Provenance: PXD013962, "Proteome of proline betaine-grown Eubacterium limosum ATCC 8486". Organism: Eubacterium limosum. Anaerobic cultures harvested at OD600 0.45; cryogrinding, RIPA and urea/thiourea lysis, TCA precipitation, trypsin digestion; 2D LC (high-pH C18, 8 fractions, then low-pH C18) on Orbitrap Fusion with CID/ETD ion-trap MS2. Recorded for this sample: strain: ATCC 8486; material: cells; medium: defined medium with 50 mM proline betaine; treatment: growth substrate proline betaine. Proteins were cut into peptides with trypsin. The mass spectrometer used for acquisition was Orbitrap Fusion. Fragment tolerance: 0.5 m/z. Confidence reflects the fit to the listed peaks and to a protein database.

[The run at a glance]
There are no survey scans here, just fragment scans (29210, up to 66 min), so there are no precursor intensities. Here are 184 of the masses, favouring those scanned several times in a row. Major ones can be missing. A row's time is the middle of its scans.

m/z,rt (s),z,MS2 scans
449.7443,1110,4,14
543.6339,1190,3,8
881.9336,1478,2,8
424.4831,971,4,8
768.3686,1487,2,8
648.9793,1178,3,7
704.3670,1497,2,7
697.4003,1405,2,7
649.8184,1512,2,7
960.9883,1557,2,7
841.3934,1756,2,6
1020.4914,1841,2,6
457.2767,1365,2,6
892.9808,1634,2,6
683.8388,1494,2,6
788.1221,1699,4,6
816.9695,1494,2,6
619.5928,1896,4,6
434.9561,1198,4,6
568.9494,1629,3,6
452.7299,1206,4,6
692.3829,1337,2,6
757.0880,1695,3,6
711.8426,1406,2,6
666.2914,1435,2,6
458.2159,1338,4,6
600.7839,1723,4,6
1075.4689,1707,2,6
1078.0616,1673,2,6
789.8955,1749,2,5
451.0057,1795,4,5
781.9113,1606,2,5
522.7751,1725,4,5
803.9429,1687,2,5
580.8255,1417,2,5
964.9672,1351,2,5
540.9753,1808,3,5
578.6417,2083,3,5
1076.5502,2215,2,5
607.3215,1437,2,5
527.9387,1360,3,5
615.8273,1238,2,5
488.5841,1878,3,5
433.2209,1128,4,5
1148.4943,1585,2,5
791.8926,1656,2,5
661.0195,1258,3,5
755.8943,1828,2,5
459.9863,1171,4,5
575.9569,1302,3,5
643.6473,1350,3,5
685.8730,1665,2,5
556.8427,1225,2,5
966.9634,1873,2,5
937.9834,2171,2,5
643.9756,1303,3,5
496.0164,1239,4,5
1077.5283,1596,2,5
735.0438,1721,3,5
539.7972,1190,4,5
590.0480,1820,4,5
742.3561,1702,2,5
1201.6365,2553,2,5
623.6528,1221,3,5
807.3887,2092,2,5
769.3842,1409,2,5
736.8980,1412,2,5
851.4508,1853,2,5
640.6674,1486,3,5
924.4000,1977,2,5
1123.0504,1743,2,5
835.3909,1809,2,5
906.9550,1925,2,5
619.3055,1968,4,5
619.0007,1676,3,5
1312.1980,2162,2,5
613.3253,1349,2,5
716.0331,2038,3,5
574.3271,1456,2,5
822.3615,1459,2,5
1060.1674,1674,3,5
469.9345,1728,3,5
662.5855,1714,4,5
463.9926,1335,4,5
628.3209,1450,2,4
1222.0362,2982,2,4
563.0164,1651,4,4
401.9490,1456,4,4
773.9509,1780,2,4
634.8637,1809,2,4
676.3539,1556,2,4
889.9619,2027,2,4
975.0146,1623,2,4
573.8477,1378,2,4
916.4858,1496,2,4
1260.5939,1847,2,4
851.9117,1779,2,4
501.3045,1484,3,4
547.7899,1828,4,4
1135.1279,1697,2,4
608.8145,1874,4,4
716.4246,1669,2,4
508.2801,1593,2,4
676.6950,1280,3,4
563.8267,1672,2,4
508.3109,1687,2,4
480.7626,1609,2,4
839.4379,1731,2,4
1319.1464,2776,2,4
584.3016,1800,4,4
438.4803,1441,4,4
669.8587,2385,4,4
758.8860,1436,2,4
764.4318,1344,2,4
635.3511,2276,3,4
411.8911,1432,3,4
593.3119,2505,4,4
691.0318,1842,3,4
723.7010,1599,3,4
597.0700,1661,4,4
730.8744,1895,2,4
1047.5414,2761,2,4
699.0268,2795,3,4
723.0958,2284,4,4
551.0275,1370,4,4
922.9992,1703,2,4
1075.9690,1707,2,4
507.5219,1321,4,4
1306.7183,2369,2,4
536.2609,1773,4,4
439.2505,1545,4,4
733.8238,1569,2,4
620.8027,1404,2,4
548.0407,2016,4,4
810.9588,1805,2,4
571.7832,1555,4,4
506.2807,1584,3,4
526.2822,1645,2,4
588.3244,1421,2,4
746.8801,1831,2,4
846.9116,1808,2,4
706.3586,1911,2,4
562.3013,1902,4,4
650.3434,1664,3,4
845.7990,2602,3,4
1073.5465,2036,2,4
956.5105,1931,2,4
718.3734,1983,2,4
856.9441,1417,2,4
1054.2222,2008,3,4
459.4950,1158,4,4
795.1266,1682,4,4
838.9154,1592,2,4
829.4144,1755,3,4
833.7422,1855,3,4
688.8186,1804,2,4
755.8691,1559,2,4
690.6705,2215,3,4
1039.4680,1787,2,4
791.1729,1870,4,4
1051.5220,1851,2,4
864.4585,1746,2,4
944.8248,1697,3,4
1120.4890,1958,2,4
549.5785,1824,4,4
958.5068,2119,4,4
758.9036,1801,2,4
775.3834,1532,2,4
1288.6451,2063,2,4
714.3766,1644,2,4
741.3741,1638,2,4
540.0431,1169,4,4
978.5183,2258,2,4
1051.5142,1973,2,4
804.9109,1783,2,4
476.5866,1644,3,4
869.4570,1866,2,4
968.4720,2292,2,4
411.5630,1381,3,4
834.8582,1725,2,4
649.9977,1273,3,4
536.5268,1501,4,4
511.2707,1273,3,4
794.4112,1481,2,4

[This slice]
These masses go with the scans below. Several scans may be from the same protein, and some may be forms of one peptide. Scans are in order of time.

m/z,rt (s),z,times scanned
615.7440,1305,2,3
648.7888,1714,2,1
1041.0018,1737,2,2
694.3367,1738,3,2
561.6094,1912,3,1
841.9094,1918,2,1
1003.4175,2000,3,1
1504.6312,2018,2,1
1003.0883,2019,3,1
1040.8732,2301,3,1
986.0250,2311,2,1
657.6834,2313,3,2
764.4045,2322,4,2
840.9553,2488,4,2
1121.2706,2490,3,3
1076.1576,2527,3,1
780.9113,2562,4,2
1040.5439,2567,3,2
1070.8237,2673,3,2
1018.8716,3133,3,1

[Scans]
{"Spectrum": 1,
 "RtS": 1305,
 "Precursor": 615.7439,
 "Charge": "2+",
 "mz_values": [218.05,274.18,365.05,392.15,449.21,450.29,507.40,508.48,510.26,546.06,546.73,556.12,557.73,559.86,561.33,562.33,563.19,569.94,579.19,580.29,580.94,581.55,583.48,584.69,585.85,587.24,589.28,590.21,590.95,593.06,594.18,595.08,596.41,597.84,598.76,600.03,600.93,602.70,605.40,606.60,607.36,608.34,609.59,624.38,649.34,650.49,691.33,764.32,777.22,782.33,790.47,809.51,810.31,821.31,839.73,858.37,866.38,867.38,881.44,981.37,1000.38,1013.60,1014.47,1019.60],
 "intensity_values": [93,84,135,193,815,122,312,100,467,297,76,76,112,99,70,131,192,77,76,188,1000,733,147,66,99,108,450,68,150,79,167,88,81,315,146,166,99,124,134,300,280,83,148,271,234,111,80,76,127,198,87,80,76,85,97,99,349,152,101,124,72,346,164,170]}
First choice: GC(cam)FGC(cam)SIGC(cam)GR - 0.99
Protein: Aldehyde ferredoxin oxidoreductase (B2M23_16025, A0AAC9W3R8)
Annotated peaks:
y4 449.21
y8 866.38
y9 1013.60
y9++ 507.40
y6 649.34
b7 782.33
y3 392.15
y9 isotope 1014.47
y8 isotope 867.38
b3 365.05
y5 562.33
b9-H2O 981.37
y4 isotope 450.29
y6 isotope 650.49
y10++ 587.24
b2 218.05
b8-H2O 821.31
y7 809.51
b7-H2O 764.32

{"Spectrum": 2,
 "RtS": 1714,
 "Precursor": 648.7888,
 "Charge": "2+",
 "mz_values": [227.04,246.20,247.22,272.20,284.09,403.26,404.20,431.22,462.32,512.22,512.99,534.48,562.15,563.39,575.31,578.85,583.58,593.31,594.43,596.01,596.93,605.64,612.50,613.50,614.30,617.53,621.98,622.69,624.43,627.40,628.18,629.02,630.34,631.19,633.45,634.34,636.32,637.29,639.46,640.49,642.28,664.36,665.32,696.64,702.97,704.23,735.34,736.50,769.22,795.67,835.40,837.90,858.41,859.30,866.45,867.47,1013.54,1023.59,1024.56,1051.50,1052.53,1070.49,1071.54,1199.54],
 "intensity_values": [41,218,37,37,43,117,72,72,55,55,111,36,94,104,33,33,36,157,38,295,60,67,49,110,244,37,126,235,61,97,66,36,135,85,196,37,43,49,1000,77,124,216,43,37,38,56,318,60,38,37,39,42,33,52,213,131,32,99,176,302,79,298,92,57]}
First choice: PEGFMAAMTDAR - 0.99
Protein: Aldehyde ferredoxin oxidoreductase (B2M23_16025, A0AAC9W3R8)
Annotated peaks:
p-H2O++ 639.46
y7 735.34
b10 1051.50
y10 1070.49
y2 246.20
y6 664.36
y8 866.45
b6 633.45
y5 593.31
y8 isotope 867.47
a4 403.26
b5 562.15
y10 isotope 1071.54
b4 431.22
y7 isotope 736.50
y11 1199.54
b7 704.23
y4 462.32
y6 isotope 665.32
b3 284.09
b2 227.04
b8 835.40
y5 isotope 594.43
b6 isotope 634.34
y5-H2O 575.31
y9 1013.54

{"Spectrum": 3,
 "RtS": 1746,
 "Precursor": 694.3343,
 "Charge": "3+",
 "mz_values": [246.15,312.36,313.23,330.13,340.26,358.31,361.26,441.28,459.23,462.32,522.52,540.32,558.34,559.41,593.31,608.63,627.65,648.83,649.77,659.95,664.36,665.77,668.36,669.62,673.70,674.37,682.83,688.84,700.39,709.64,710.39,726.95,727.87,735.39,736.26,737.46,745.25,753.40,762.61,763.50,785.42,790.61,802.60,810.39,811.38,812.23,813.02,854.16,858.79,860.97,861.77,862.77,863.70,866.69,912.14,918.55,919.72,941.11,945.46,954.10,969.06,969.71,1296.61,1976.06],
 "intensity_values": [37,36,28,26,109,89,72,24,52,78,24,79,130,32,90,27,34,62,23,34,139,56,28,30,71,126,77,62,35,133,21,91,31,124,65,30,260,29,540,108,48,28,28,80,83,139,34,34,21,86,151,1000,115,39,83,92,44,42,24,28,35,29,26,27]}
Relative to scan 2, the neutral mass is about 784.42 Da heavier. The peaks in common include that scan's y2, y4, y5, y6 and y7.
First choice: GSGGVTVARPEGFMAAMTDAR - 0.99
Protein: Aldehyde ferredoxin oxidoreductase (B2M23_16025, A0AAC9W3R8)
Annotated peaks:
y16++ 862.77
y14++ 762.61
b16++ 745.25
y15++ 812.23
y6 664.36
b15++ 709.64
b7 558.34
y7 735.39
b5-H2O 340.26
b19++ 918.55
y13++ 726.95
y5 593.31
b5 358.31
b18++ 860.97
y17++ 912.14
b17++ 810.39
b7-H2O 540.32
y4 462.32
y3 361.26
y7 isotope 736.26
y12++ 648.83
b6 459.23
b9 785.42
y2 246.15
y19++ 969.06
b15-H2O++ 700.39
b7 isotope 559.41
y14-H2O++ 753.40
b20++ 954.10
y12 1296.61
b6-H2O 441.28

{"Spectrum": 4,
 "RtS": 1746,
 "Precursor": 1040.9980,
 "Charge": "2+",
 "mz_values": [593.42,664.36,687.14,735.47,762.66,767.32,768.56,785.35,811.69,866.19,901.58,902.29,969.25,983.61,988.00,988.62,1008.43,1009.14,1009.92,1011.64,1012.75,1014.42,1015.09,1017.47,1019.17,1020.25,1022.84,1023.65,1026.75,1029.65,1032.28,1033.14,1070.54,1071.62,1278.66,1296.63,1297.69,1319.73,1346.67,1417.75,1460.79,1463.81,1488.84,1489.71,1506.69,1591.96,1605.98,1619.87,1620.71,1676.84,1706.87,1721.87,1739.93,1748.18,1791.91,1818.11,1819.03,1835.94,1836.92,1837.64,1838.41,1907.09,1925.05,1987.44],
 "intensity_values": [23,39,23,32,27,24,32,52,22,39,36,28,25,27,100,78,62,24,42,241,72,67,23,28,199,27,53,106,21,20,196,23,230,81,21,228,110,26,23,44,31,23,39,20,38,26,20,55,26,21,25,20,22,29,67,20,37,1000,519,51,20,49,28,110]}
Same neutral mass as scan 3, in a different charge state and at about the same time. Shared peaks include scan 3's b9, y5, y6, y7 and y12.
First choice: GSGGVTVARPEGFMAAMTDAR - 0.99
Protein: Aldehyde ferredoxin oxidoreductase (B2M23_16025, A0AAC9W3R8)
Annotated peaks:
b19 1835.94
b19 isotope 1836.92
b11 1011.64
y10 1070.54
y12 1296.63
p-H2O++ 1032.28
y12 isotope 1297.69
y10 isotope 1071.62
b11 isotope 1012.75
b17 1619.87
b9 785.35
b15 1417.75
b16 1488.84
y6 664.36
y14-NH3 1506.69
y7 735.47
b9-NH3 768.56
a16 1460.79
a11 983.61
b17 isotope 1620.71
y16-NH3 1706.87
b14 1346.67
y5 593.42
y12-H2O 1278.66
b16 isotope 1489.71

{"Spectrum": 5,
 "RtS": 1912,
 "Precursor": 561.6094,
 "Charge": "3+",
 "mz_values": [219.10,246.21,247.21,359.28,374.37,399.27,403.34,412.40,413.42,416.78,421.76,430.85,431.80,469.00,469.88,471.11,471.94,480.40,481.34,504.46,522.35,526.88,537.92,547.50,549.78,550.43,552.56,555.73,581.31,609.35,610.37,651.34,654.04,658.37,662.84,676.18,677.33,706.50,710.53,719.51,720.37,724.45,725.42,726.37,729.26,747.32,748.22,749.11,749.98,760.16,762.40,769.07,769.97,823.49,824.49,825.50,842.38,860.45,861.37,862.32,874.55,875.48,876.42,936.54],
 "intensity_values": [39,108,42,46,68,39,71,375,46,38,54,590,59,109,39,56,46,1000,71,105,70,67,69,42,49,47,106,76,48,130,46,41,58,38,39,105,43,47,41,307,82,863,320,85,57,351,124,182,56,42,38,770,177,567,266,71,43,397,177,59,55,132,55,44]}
First choice: ADDTSGEALVDSYLVK - 0.99
Protein: Aldehyde ferredoxin oxidoreductase (B2M23_16025, A0AAC9W3R8)
Annotated peaks:
b10++ 480.40
y6 724.45
b15++ 769.07
b9++ 430.85
y7 823.49
b9 860.45
y7++ 412.40
b8 747.32
y6 isotope 725.42
b14++ 719.51
y7 isotope 824.49
y14++ 749.11
b9 isotope 861.37
y5 609.35
b8 isotope 748.22
y8++ 469.00
y2 246.21
b7 676.18
y9++ 504.46
y4 522.35
b8-H2O 729.26
b12++ 581.31
y6-H2O 706.50
y5 isotope 610.37
y3 359.28
y8 936.54
b9-H2O 842.38
b7 isotope 677.33
b13++ 662.84

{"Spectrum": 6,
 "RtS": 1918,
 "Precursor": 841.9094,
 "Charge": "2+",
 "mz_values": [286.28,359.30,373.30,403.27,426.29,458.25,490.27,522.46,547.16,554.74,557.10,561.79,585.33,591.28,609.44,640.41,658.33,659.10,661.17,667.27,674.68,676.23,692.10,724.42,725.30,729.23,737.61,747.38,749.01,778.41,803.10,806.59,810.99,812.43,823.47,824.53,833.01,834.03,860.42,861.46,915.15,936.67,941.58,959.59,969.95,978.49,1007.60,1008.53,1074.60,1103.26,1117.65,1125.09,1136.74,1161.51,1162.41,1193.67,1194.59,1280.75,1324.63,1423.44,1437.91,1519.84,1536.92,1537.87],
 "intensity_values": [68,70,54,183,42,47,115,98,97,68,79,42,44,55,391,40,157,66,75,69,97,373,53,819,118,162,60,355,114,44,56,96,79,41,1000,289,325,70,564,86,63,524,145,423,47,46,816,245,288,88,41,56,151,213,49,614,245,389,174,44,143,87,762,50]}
Same neutral mass as scan 5, in a different charge state and at about the same time. Shared peaks include scan 5's b9, y3, y4, y5, y6, y7, y8 and y14++.
First choice: ADDTSGEALVDSYLVK - 0.99
Protein: Aldehyde ferredoxin oxidoreductase (B2M23_16025, A0AAC9W3R8)
Annotated peaks:
y7 823.47
y6 724.42
y9 1007.60
b15 1536.92
y11 1193.67
b9 860.42
y8 936.67
b10 959.59
y5 609.44
y12 1280.75
b7 676.23
b8 747.38
p-H2O++ 833.01
y7 isotope 824.53
b11 1074.60
y9 isotope 1008.53
y11 isotope 1194.59
b12 1161.51
b4 403.27
b13 1324.63
b8-H2O 729.23
b7-H2O 658.33
y10 1136.74
b10-H2O 941.58
b14 1437.91
y6 isotope 725.30
b5 490.27
y14++ 749.01
y4 522.46
b6 547.16
y15++ or y7-NH3 806.59
b9 isotope 861.46
y3 359.30
y5-H2O 591.28
b15 isotope 1537.87
b12 isotope 1162.41

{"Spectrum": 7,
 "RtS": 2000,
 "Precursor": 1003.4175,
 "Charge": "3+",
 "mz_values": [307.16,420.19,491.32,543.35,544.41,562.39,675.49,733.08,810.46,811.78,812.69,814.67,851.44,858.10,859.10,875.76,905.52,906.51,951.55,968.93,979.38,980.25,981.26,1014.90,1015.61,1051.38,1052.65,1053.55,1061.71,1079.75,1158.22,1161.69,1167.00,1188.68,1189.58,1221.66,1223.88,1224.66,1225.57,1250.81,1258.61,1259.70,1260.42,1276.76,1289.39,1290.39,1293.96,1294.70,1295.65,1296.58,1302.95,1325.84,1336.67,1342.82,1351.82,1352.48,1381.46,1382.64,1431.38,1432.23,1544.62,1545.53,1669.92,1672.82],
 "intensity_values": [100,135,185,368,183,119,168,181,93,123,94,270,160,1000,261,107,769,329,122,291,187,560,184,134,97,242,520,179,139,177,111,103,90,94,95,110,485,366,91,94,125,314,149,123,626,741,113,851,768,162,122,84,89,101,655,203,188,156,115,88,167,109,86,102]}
First choice: SMGEGPEYEAGWSYGADC(cam)GVN(deam)DLAAIC(cam)K - 0.95
Protein: Aldehyde ferredoxin oxidoreductase (B2M23_16025, A0AAC9W3R8)
Annotated peaks:
y16++ 858.10
b12 or b25++ 1294.70
y8 905.52
b26++ 1351.82
b9 980.25
b20++ 1052.65
b23++ 1223.88
y8 isotope 906.51
b24++ 1259.70
y15++ 814.67
b10 1051.38
b13 1381.46
y18++ 979.38
y4 491.32
b9 isotope 981.26
y14++ 733.08
y20++ 1079.75
y6 675.49
b14 1544.62
b8 851.44
b13 isotope 1382.64
y10 1061.71
y3 420.19
y19++ 1014.90
y24++ 1302.95
y5 562.39
y11 1221.66
b14 isotope 1545.53
b16 1672.82
b26-H2O++ 1342.82
y2 307.16
y12 1336.67

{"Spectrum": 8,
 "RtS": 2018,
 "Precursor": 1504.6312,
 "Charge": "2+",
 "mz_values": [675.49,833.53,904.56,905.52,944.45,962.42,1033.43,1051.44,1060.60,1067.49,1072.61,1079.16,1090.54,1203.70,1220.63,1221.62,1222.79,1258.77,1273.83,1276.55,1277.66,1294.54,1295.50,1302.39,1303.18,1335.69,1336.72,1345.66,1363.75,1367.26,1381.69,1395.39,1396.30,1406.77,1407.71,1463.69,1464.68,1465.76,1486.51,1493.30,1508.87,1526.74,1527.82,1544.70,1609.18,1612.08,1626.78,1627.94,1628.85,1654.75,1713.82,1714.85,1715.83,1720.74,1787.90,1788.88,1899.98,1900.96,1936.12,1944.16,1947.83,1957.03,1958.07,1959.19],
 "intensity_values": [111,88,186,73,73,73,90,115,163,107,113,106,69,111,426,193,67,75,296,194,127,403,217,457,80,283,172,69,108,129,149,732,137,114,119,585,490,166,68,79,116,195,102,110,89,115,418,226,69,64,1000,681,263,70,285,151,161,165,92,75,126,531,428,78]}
First choice: SMGEGPEYEAGWSYGADC(cam)GVNDLAAIC(cam)K with an M+1 precursor - 0.99
Protein: Aldehyde ferredoxin oxidoreductase (B2M23_16025, A0AAC9W3R8)
Annotated peaks:
y16 1713.82
y26++ 1395.39
y16 isotope 1714.85
y14 1463.69
y18 1957.03
y14 isotope 1464.68
y24++ 1302.39
y18 isotope 1958.07
y11 1220.63
y15 1626.78
b12 1294.54
y23++ 1273.83
y12 1335.69
y15 isotope 1627.94
b12 isotope 1295.50
b12-H2O 1276.55
y11 isotope 1221.62
y8 904.56
y12 isotope 1336.72
y17 isotope 1900.96
y10 1060.60
y17 1899.98
b13 1381.69
b12-H2O isotope 1277.66
b18 1947.83
y13 isotope 1407.71
b10 1051.44
y13 1406.77
y6 675.49
y11-NH3 1203.70
b14 1544.70
y20++ 1079.16
b10-H2O 1033.43
y8 isotope 905.52
b9-H2O 962.42
b11-H2O 1090.54
b16-H2O 1654.75

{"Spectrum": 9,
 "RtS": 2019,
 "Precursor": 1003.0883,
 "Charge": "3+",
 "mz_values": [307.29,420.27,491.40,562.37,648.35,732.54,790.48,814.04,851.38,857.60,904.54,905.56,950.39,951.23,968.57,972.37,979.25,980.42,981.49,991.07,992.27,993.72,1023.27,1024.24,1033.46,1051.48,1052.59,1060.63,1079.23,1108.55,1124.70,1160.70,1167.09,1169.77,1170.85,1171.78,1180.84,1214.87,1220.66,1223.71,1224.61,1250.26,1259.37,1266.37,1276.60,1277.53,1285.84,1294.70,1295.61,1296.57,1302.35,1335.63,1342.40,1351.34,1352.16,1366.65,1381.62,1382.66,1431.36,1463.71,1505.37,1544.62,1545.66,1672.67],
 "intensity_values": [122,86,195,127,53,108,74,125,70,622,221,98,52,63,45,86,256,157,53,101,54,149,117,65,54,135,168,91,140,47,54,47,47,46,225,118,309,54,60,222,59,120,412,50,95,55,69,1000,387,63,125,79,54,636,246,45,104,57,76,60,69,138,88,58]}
Against scan 7, this peptide measures about 0.99 Da lighter. Shared peaks include that scan's b24++, b26++, y2, y3, y4, y5, y16++ and y18++.
First choice: SMGEGPEYEAGWSYGADC(cam)GVNDLAAIC(cam)K - 0.99
Protein: Aldehyde ferredoxin oxidoreductase (B2M23_16025, A0AAC9W3R8)
Annotated peaks:
b25++ 1294.70
b26++ 1351.34
y16++ 857.60
b24++ 1259.37
y18++ 979.25
b23++ 1223.71
y8 904.54
y4 491.40
b20++ 1052.59
y20++ 1079.23
b14 1544.62
b10 1051.48
y5 562.37
y15++ 814.04
y24++ 1302.35
y2 307.29
b24-H2O++ 1250.26
y14++ 732.54
b13 1381.62
y8 isotope 905.56
b12-H2O 1276.60
y10 1060.63
b14 isotope 1545.66
y3 420.27
y12 1335.63
b27++ 1431.36
y7 790.48
b8 851.38
y14 1463.71
y11 1220.66
b16 1672.67
b13 isotope 1382.66
b12-H2O isotope 1277.53
b10-H2O 1033.46
y17++ 950.39
y21++ 1160.70
b22++ 1167.09
b11 1108.55
y25++ 1366.65

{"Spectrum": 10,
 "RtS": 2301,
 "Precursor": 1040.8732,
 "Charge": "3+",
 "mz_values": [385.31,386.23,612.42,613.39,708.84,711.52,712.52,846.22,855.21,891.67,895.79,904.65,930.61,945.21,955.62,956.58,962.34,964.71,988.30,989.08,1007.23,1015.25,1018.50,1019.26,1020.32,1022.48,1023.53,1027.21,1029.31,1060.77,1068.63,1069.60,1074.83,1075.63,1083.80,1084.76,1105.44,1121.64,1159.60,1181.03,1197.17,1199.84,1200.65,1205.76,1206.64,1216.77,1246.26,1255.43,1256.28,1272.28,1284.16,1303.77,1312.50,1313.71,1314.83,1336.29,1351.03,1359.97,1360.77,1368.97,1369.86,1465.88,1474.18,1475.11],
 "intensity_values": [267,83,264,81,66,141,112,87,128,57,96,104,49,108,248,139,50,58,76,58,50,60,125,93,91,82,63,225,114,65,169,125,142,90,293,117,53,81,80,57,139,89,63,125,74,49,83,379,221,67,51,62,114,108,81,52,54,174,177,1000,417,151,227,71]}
First choice: EHPVTGGGLPTYGTEVLVNMIN(deam)EVGGLPLR - 0.85
Protein: Aldehyde ferredoxin oxidoreductase (B2M23_16025, A0AAC9W3R8)
Annotated peaks:
b27++ 1368.97
b24++ 1255.43
b21++ 1083.80
y3 385.31
y6 612.42
y9 955.62
b29++ 1474.18
b20++ 1027.21
b27-H2O++ 1359.97
y10 1068.63
b21-H2O++ 1074.83
y7 711.52
b17++ 855.21
y10 isotope 1069.60
b23++ 1205.76
y19-H2O++ 1029.31
b26++ 1312.50
y12 1313.71
b18++ 904.65
b24-H2O++ 1246.26
y3 isotope 386.23
y12 isotope 1314.83
y6 isotope 613.39

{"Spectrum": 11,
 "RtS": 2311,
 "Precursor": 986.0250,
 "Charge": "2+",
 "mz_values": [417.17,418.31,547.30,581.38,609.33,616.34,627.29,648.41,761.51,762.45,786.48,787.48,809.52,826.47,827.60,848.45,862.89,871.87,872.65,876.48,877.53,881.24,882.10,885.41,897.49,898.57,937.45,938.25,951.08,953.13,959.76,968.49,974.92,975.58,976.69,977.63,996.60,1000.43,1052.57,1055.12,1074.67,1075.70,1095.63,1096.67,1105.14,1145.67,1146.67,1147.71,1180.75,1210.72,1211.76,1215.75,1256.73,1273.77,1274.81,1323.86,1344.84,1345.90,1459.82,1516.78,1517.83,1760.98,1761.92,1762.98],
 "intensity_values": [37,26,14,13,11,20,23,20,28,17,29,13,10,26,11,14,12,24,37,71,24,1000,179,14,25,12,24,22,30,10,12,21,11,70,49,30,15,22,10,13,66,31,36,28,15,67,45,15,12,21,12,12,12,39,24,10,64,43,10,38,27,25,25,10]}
First choice: PLPFGDAQAVVDLTELTGK - 0.99
Protein: Aldehyde ferredoxin oxidoreductase (B2M23_16025, A0AAC9W3R8)
Annotated peaks:
y17++ 881.24
y8 876.48
y9 975.58
y11 1145.67
y10 1074.67
y13 1344.84
y9 isotope 976.69
y11 isotope 1146.67
y13 isotope 1345.90
y12 1273.77
y15 1516.78
b11 1095.63
y10 isotope 1075.70
y7 761.51
b11 isotope 1096.67
y15 isotope 1517.83
y4 418.31
b8 826.47
y17 isotope 1761.92
y17 1760.98
b9 897.49
y12 isotope 1274.81
y8 isotope 877.53
y18++ 937.45
b6 627.29
a10 968.49
b12 1210.72
y6 648.41
y7 isotope 762.45
b10 996.60
b12 isotope 1211.76
b9 isotope 898.57
b8 isotope 827.60

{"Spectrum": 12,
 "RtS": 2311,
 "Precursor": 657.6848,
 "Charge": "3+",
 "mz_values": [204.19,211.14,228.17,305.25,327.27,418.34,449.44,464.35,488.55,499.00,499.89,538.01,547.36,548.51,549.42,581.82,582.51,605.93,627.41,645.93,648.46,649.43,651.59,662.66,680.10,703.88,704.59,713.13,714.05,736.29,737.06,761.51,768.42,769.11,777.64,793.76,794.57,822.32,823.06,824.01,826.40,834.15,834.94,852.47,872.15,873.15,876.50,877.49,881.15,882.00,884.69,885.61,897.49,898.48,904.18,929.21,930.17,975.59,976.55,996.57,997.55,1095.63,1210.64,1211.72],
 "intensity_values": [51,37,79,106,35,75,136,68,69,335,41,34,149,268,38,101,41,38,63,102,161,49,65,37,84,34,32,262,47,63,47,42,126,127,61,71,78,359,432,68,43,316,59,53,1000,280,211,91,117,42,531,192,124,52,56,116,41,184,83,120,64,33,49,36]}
The same neutral mass as scan 11, at another charge and at about the same time. The peaks in common include scan 11's b11, b12, y4, y6, y7, y8, y9 and y17++.
First choice: PLPFGDAQAVVDLTELTGK - 0.99
Protein: Aldehyde ferredoxin oxidoreductase (B2M23_16025, A0AAC9W3R8)
Annotated peaks:
y17-H2O++ 872.15
b17++ 884.69
b10++ 499.00
b16++ 834.15
b11++ 548.51
b14++ 713.13
y8 876.50
y9 975.59
y6 648.46
y5 547.36
b9++ 449.44
b15-H2O++ 768.42
b9 897.49
b10 996.57
y17++ 881.15
y3 305.25
y8 isotope 877.49
y9 isotope 976.55
y4 418.34
y9++ 488.55
b10 isotope 997.55
b6 627.41
b15++ 777.64
b9 isotope 898.48
y2 204.19
b12 1210.64
y6 isotope 649.43
b8 826.40
y7 761.51
b12++ 605.93
b2 211.14
b12 isotope 1211.72
b14-H2O++ 703.88
y10++ 538.01
b11 1095.63

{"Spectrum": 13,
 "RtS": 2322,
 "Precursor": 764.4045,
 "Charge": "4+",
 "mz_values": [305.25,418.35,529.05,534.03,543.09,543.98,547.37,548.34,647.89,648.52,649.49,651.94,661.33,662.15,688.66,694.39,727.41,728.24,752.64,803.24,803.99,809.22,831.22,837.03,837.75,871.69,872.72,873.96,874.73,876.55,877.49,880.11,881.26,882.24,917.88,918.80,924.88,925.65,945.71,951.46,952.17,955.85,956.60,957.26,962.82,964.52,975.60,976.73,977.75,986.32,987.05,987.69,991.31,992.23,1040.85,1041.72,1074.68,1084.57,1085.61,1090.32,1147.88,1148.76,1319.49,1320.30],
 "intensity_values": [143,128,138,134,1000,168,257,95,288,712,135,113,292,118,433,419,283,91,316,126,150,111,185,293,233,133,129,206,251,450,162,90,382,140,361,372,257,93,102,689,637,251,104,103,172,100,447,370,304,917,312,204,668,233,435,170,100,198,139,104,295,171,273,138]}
Relative to scan 11, the neutral mass is about 1083.55 Da heavier. Recurring here: that scan's y4, y6, y8, y9, y10 and y17++.
First choice: GLLSEEEIGRPLPFGDAQAVVDLTELTGK - 0.99
Protein: Aldehyde ferredoxin oxidoreductase (B2M23_16025, A0AAC9W3R8)
Annotated peaks:
b10++ 543.09
y19++ 986.32
y6 648.52
b19++ 991.31
y8 876.55
y9 975.60
b20++ 1040.85
y17++ 881.26
b22++ 1147.88
b12++ 647.89
b25++ 1319.49
y5 547.37
b18++ 955.85
b10 1084.57
y8 isotope 877.49
y3 305.25
b10 isotope 1085.61
y6 isotope 649.49
b8 871.69
y4 418.35
b21++ 1090.32
y10 1074.68
y5 isotope 548.34

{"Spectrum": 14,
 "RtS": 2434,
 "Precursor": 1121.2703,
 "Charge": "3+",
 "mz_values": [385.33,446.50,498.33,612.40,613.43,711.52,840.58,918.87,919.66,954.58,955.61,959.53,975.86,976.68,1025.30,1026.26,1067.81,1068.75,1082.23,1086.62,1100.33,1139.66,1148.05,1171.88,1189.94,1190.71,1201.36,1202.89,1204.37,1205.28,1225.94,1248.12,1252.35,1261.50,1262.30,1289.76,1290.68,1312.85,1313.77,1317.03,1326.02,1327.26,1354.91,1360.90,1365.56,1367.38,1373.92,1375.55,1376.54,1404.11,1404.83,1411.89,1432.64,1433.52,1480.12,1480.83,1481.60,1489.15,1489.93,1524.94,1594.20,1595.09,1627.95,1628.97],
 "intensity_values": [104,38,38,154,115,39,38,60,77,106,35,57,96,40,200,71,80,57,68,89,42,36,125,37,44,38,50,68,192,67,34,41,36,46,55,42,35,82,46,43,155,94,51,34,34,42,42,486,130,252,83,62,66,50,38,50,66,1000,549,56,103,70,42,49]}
First choice: LKEHPVTGGGLPTYGTEVLVNMINEVGGLPLR with an M+1 precursor - 0.95
Protein: Aldehyde ferredoxin oxidoreductase (B2M23_16025, A0AAC9W3R8)
Annotated peaks:
b29++ 1489.15
b26++ 1375.55
b27++ 1404.11
b20++ 1025.30
b23++ 1204.37
b25++ 1326.02
y6 612.40
b22++ 1148.05
y9 954.58
y3 385.33
b31++ 1594.20
b19++ 975.86
y12 1312.85
y10 1067.81
b9 919.66
b21++ 1082.23
y13 1411.89
b10-NH3 959.53
y10 isotope 1068.75
y14 1524.94
b24++ 1261.50
y12 isotope 1313.77
y7 711.52
y4 498.33
y8 840.58
y9 isotope 955.61

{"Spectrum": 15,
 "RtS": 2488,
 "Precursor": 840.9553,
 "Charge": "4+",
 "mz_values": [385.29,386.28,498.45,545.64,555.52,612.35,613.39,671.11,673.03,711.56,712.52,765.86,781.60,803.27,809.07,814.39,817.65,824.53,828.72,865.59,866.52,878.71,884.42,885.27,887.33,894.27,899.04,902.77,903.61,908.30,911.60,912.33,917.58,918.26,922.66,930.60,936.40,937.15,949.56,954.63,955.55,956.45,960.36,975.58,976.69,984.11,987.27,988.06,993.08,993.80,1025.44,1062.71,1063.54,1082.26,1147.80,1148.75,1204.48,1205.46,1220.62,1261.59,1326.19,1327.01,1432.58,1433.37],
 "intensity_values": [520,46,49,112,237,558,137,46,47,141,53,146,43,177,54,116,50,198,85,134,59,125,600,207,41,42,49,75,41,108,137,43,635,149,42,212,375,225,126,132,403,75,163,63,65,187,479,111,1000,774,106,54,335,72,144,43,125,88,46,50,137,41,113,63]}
Compared with scan 10, this peptide measures about 240.19 Da heavier. Shared peaks include that scan's y3, y6 and y7. Moved by the same mass, divided by the ion's charge: that scan's b17++ to 975.58 (b19++ here), b20++ to 1147.80 (b22++ here), b26++ to 1432.58 (b28++ here).
First choice: LKEHPVTGGGLPTYGTEVLVNMINEVGGLPLR - 0.99
Protein: Aldehyde ferredoxin oxidoreductase (B2M23_16025, A0AAC9W3R8)
Annotated peaks:
b29+++ 993.08
b26+++ 917.58
b25+++ 884.42
y6 612.35
y3 385.29
b28+++ 955.55
b27+++ 936.40
y5 555.52
b23+++ 803.27
b22++ 1147.80
y7 711.56
y6 isotope 613.39
y9 954.63
b23++ 1204.48
b28++ 1432.58
b11++ 545.64
b20++ or b30+++ 1025.44
b21++ 1082.26
b10 976.69
b19++ 975.58
y7 isotope 712.52
y4 498.45
y3 isotope 386.28

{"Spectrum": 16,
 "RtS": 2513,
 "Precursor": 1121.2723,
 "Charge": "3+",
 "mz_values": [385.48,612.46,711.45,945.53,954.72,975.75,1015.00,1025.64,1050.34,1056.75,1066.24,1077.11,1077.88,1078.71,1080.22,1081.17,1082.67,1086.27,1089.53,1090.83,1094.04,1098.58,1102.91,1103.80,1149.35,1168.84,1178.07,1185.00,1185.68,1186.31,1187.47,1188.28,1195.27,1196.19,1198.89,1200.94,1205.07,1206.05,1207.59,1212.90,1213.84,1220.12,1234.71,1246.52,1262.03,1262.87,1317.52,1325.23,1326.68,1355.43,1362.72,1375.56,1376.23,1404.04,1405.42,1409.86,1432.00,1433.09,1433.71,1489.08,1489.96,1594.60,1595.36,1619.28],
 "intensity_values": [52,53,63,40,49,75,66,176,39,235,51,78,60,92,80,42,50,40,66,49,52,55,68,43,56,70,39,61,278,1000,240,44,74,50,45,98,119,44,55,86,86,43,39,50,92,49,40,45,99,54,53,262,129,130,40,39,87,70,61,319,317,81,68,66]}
First choice: LKEHPVTGGGLPTYGTEVLVNMINEVGGLPLR with an M+1 precursor - 0.85; LKEHPVTGGGLPTYGTEVLVN(deam)MINEVGGLPLR - 0.05
Protein: Aldehyde ferredoxin oxidoreductase (B2M23_16025, A0AAC9W3R8)
Annotated peaks (top candidate):
b12 1186.31
b29++ 1489.08
b26++ 1375.56
b12 isotope 1187.47
b27++ 1404.04
b28++ 1432.00
y23-H2O++ 1212.90
b19++ 975.75
b11 1089.53
y7 711.45
b14-NH3 1433.71
y6 612.46
y9 954.72

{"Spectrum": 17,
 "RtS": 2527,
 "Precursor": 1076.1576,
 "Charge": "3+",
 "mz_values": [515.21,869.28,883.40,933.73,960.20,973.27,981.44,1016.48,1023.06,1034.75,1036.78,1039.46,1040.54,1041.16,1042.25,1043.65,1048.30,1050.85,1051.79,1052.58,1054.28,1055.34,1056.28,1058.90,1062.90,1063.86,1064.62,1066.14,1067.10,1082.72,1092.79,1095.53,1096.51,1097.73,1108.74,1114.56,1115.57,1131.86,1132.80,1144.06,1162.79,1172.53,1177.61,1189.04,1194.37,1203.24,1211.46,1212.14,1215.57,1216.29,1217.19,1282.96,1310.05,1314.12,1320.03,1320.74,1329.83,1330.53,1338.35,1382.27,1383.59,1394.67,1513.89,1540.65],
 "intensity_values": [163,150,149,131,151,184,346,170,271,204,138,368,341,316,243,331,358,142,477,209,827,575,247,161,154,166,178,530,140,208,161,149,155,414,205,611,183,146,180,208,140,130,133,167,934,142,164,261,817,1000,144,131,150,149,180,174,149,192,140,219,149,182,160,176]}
First choice: ANFLC(cam)NQYGM(ox)DPITLGSTIAC(cam)AMELYEK - 0.90
Protein: Aldehyde ferredoxin oxidoreductase (B2M23_16025, A0AAC9W3R8)
Annotated peaks:
b10 1215.57
y9 1114.56
b19-H2O++ 1048.30
y8 1043.65
y20++ 1108.74
b11 1330.53
y9 isotope 1115.57
b25++ 1394.67
b13 or b27++ 1540.65
b20++ 1092.79
y9-H2O 1096.51
y7 883.40
b24++ 1338.35
b21++ 1172.53

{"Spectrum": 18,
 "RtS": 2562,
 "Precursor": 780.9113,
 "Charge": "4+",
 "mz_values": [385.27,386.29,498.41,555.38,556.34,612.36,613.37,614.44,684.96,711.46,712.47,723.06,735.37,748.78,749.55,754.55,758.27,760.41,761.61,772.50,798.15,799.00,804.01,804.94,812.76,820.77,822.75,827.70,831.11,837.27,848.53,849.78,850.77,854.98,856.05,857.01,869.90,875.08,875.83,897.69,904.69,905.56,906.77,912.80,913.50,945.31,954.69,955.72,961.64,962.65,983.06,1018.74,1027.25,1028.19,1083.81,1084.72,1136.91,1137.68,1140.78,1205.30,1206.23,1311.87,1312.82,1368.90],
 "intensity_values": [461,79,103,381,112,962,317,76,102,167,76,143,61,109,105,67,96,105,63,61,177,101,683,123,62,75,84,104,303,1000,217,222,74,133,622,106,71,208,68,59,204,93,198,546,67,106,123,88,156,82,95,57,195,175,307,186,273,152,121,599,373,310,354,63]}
First choice: EHPVTGGGLPTYGTEVLVNMINEVGGLPLR with an M+1 precursor - 0.99
Protein: Aldehyde ferredoxin oxidoreductase (B2M23_16025, A0AAC9W3R8)
Annotated peaks:
y6 612.36
b23++ 1205.30
y3 385.27
y5 555.38
y12 1312.82
y6 isotope 613.37
b26++ 1311.87
b21++ 1083.81
y21++ 1136.91
b9 848.53
b18++ 904.69
b20++ 1027.25
y7 711.46
b19++ 961.64
b17++ 854.98
y9 954.69
b22++ 1140.78
y5 isotope 556.34
b15++ 748.78
y4 498.41
y9 isotope 955.72
y3 isotope 386.29
y7 isotope 712.47
y15++ 812.76
b8 735.37

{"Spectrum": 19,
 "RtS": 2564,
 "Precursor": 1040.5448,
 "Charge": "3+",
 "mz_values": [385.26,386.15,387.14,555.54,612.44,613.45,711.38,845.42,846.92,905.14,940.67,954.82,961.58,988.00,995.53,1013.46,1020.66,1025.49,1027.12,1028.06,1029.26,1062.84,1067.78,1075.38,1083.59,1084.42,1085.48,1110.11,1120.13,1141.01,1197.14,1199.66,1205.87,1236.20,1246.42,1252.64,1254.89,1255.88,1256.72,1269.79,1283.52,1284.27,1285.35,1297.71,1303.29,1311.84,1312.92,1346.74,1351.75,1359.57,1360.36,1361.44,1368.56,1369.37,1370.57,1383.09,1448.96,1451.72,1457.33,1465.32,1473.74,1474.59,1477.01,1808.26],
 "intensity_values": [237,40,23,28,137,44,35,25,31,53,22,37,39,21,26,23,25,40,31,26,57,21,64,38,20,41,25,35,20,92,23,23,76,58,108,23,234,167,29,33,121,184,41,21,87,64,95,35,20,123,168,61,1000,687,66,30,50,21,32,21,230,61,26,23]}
Compared with scan 10, this peptide measures about 0.99 Da lighter. The peaks in common include that scan's b20++, b21++, b27++, b29++, y3, y6 and y7.
First choice: EHPVTGGGLPTYGTEVLVNMINEVGGLPLR - 0.90
Protein: Aldehyde ferredoxin oxidoreductase (B2M23_16025, A0AAC9W3R8)
Annotated peaks:
b27++ 1368.56
y3 385.26
b24++ 1254.89
b29++ 1473.74
y6 612.44
b27-H2O++ 1359.57
b25++ 1283.52
y12 1312.92
b22++ 1141.01
b26++ 1311.84
y10 1067.78
y6 isotope 613.45
y3 isotope 386.15
b19++ 961.58
y9 954.82
y7 711.38
y25-H2O++ 1269.79
b20++ 1027.12
y5 555.54
b21++ 1083.59

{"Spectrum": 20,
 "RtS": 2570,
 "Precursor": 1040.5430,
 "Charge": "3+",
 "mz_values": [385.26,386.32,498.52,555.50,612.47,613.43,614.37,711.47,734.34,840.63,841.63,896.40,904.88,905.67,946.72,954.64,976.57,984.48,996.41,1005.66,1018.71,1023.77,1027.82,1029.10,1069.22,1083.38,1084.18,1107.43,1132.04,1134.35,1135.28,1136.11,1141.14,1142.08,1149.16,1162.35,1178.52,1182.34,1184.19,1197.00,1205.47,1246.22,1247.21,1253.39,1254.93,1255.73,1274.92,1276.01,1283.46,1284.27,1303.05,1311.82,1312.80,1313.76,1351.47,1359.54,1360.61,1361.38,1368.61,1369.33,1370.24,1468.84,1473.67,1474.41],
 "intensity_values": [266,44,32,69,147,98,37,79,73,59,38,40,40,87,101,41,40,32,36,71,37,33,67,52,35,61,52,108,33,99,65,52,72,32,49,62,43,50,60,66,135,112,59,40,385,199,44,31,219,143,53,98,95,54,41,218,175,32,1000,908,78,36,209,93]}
The same precursor as scan 19 and at about the same time. The peaks in common include scan 19's b26++, b27++, b29++, y3, y5, y6, y7 and y9.
First choice: EHPVTGGGLPTYGTEVLVNMINEVGGLPLR - 0.90
Protein: Aldehyde ferredoxin oxidoreductase (B2M23_16025, A0AAC9W3R8)
Annotated peaks:
b27++ 1368.61
b24++ 1254.93
y3 385.26
b25++ 1283.46
b29++ 1473.67
y6 612.47
b23++ 1205.47
b26++ 1311.82
y7 711.47
y5 555.50
y8 840.63
y3 isotope 386.32
y9 954.64
y8 isotope 841.63
y4 498.52

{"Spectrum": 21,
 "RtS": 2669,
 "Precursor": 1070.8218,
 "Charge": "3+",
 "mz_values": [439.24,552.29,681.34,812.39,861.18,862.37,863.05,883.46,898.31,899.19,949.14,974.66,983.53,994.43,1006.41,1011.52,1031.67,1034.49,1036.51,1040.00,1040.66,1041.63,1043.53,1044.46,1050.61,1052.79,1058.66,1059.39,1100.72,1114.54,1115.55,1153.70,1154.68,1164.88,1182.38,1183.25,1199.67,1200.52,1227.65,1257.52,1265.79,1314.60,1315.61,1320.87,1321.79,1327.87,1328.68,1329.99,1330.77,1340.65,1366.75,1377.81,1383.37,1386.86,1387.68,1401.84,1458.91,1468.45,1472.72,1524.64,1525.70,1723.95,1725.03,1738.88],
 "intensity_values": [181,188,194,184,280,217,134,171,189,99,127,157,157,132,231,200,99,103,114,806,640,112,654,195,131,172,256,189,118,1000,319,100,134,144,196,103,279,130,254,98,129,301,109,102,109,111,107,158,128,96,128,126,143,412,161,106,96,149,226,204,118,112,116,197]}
Against scan 17, the neutral mass is about 16.01 Da lighter. Shared peaks include scan 17's y7, y8 and y9. Moved by the same mass, divided by the ion's charge: that scan's b10 to 1199.67, b11 to 1314.60, b21++ to 1164.88, b24++ to 1329.99, b25++ to 1386.86.
First choice: ANFLC(cam)NQYGMDPITLGSTIAC(cam)AMELYEK - 0.99
Protein: Aldehyde ferredoxin oxidoreductase (B2M23_16025, A0AAC9W3R8)
Annotated peaks:
y9 1114.54
b19-H2O++ 1040.00
y8 1043.53
b25++ 1386.86
y9 isotope 1115.55
b11 1314.60
b15-H2O++ 861.18
b10 1199.67
y10 1227.65
y18++ 1006.41
y13 1472.72
b13 1524.64
b8 1011.52
b15 1738.88
y21++ 1182.38
y8 isotope 1044.46
y5 681.34
b16++ 898.31
y4 552.29
y6 812.39
y3 439.24
y7 883.46
b24++ 1329.99
a8 or b18-H2O++ 983.53
b26++ 1468.45
b21++ 1164.88
y24++ 1383.37
b8-NH3 994.43
b10 isotope 1200.52
b23++ 1265.79
y17++ 949.14
b25-H2O++ 1377.81
y20++ 1100.72
b13 isotope 1525.70
b11 isotope 1315.61
y11 1328.68

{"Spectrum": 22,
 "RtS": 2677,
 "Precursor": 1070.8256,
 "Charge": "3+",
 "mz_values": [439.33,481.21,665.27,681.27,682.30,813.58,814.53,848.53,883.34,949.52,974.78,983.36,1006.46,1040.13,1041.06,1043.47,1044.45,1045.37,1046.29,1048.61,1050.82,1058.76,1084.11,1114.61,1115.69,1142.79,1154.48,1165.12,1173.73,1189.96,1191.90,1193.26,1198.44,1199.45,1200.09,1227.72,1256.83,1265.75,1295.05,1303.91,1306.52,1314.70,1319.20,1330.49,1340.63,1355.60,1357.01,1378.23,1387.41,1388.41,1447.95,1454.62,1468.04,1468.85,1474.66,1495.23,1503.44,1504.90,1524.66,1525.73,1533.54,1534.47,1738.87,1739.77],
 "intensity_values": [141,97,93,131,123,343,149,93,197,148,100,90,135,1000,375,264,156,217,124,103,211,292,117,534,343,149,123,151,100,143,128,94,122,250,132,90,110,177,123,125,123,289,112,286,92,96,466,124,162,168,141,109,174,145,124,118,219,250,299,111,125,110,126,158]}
Same precursor as scan 21 and at about the same time. Shared peaks include scan 21's b26++, y3, y5, y7, y8, y9, y10 and y18++.
First choice: ANFLC(cam)NQYGMDPITLGSTIAC(cam)AMELYEK - 0.90
Protein: Aldehyde ferredoxin oxidoreductase (B2M23_16025, A0AAC9W3R8)
Annotated peaks:
b19-H2O++ 1040.13
y9 1114.61
b14++ 813.58
y9 isotope 1115.69
b13 1524.66
b11 1314.70
b24++ 1330.49
y8 1043.47
b10 1199.45
y7 883.34
b23++ 1265.75
b26++ 1468.04
b15 isotope 1739.77
y8 isotope 1044.45
y3 439.33
y18++ 1006.46
b22++ 1200.09
y5 681.27
b15 1738.87
b13 isotope 1525.73
y13-H2O 1454.62
b7 848.53
a8 or b18-H2O++ 983.36
y10 1227.72

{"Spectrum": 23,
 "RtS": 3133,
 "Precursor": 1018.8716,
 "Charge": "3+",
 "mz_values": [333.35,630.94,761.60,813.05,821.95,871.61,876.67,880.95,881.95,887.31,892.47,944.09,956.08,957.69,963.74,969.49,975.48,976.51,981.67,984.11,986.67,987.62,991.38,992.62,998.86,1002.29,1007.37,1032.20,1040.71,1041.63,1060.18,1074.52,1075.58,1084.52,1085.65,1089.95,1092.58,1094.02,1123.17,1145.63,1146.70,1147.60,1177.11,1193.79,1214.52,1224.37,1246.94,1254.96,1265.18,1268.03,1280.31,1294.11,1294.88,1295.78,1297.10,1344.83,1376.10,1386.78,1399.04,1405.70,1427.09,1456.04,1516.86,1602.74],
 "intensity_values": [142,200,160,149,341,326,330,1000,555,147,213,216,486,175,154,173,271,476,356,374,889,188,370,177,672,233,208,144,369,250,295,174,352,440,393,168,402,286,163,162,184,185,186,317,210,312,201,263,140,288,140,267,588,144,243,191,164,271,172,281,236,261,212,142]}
The same neutral mass as scan 13, at another charge, but 14 min later. Shared peaks include scan 13's b10, b19++, b20++, b22++, y8, y9, y10 and y17++.
First choice: GLLSEEEIGRPLPFGDAQAVVDLTELTGK - 0.90
Protein: Aldehyde ferredoxin oxidoreductase (B2M23_16025, A0AAC9W3R8)
Annotated peaks:
y17++ 880.95
b12 1294.88
b10 1084.52
y21++ 1092.58
b19++ 991.38
b20++ 1040.71
y8 876.67
b8 871.61
y9 975.48
b24++ 1254.96
y15 1516.86
y13 1344.83
b22++ 1147.60
y9-H2O 957.69
y10 1074.52
b26++ 1376.10
y11 1145.63
y7 761.60
b12 isotope 1295.78

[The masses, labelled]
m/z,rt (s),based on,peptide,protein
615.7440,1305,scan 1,GC(cam)FGC(cam)SIGC(cam)GR,Aldehyde ferredoxin oxidoreductase (A0AAC9W3R8)
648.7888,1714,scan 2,PEGFMAAMTDAR,Aldehyde ferredoxin oxidoreductase (A0AAC9W3R8)
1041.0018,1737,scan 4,GSGGVTVARPEGFMAAMTDAR,Aldehyde ferredoxin oxidoreductase (A0AAC9W3R8)
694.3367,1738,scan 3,GSGGVTVARPEGFMAAMTDAR,Aldehyde ferredoxin oxidoreductase (A0AAC9W3R8)
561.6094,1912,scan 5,ADDTSGEALVDSYLVK,Aldehyde ferredoxin oxidoreductase (A0AAC9W3R8)
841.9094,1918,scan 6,ADDTSGEALVDSYLVK,Aldehyde ferredoxin oxidoreductase (A0AAC9W3R8)
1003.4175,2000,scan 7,SMGEGPEYEAGWSYGADC(cam)GVN(deam)DLAAIC(cam)K,Aldehyde ferredoxin oxidoreductase (A0AAC9W3R8)
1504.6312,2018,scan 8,SMGEGPEYEAGWSYGADC(cam)GVNDLAAIC(cam)K with an M+1 precursor,Aldehyde ferredoxin oxidoreductase (A0AAC9W3R8)
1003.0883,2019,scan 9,SMGEGPEYEAGWSYGADC(cam)GVNDLAAIC(cam)K,Aldehyde ferredoxin oxidoreductase (A0AAC9W3R8)
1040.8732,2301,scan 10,EHPVTGGGLPTYGTEVLVNMIN(deam)EVGGLPLR,Aldehyde ferredoxin oxidoreductase (A0AAC9W3R8)
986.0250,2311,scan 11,PLPFGDAQAVVDLTELTGK,Aldehyde ferredoxin oxidoreductase (A0AAC9W3R8)
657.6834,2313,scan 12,PLPFGDAQAVVDLTELTGK,Aldehyde ferredoxin oxidoreductase (A0AAC9W3R8)
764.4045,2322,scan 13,GLLSEEEIGRPLPFGDAQAVVDLTELTGK,Aldehyde ferredoxin oxidoreductase (A0AAC9W3R8)
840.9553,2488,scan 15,LKEHPVTGGGLPTYGTEVLVNMINEVGGLPLR,Aldehyde ferredoxin oxidoreductase (A0AAC9W3R8)
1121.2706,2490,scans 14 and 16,LKEHPVTGGGLPTYGTEVLVNMINEVGGLPLR with an M+1 precursor,Aldehyde ferredoxin oxidoreductase (A0AAC9W3R8)
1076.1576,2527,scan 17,ANFLC(cam)NQYGM(ox)DPITLGSTIAC(cam)AMELYEK,Aldehyde ferredoxin oxidoreductase (A0AAC9W3R8)
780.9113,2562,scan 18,EHPVTGGGLPTYGTEVLVNMINEVGGLPLR with an M+1 precursor,Aldehyde ferredoxin oxidoreductase (A0AAC9W3R8)
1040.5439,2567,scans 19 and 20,EHPVTGGGLPTYGTEVLVNMINEVGGLPLR,Aldehyde ferredoxin oxidoreductase (A0AAC9W3R8)
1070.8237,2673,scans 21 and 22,ANFLC(cam)NQYGMDPITLGSTIAC(cam)AMELYEK,Aldehyde ferredoxin oxidoreductase (A0AAC9W3R8)
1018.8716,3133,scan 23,GLLSEEEIGRPLPFGDAQAVVDLTELTGK,Aldehyde ferredoxin oxidoreductase (A0AAC9W3R8)

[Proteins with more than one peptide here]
- Scans 1, 2, 3, 4, 5, 6, 7, 8, 9, 10, 11, 12, 13, 14, 15, 16, 17, 18, 19, 20, 21, 22 and 23: 10 peptides of Aldehyde ferredoxin oxidoreductase (B2M23_16025, A0AAC9W3R8). These scans cover residues 204-224, 227-258, 269-284, 287-297 and 308-392 of its 598 residues.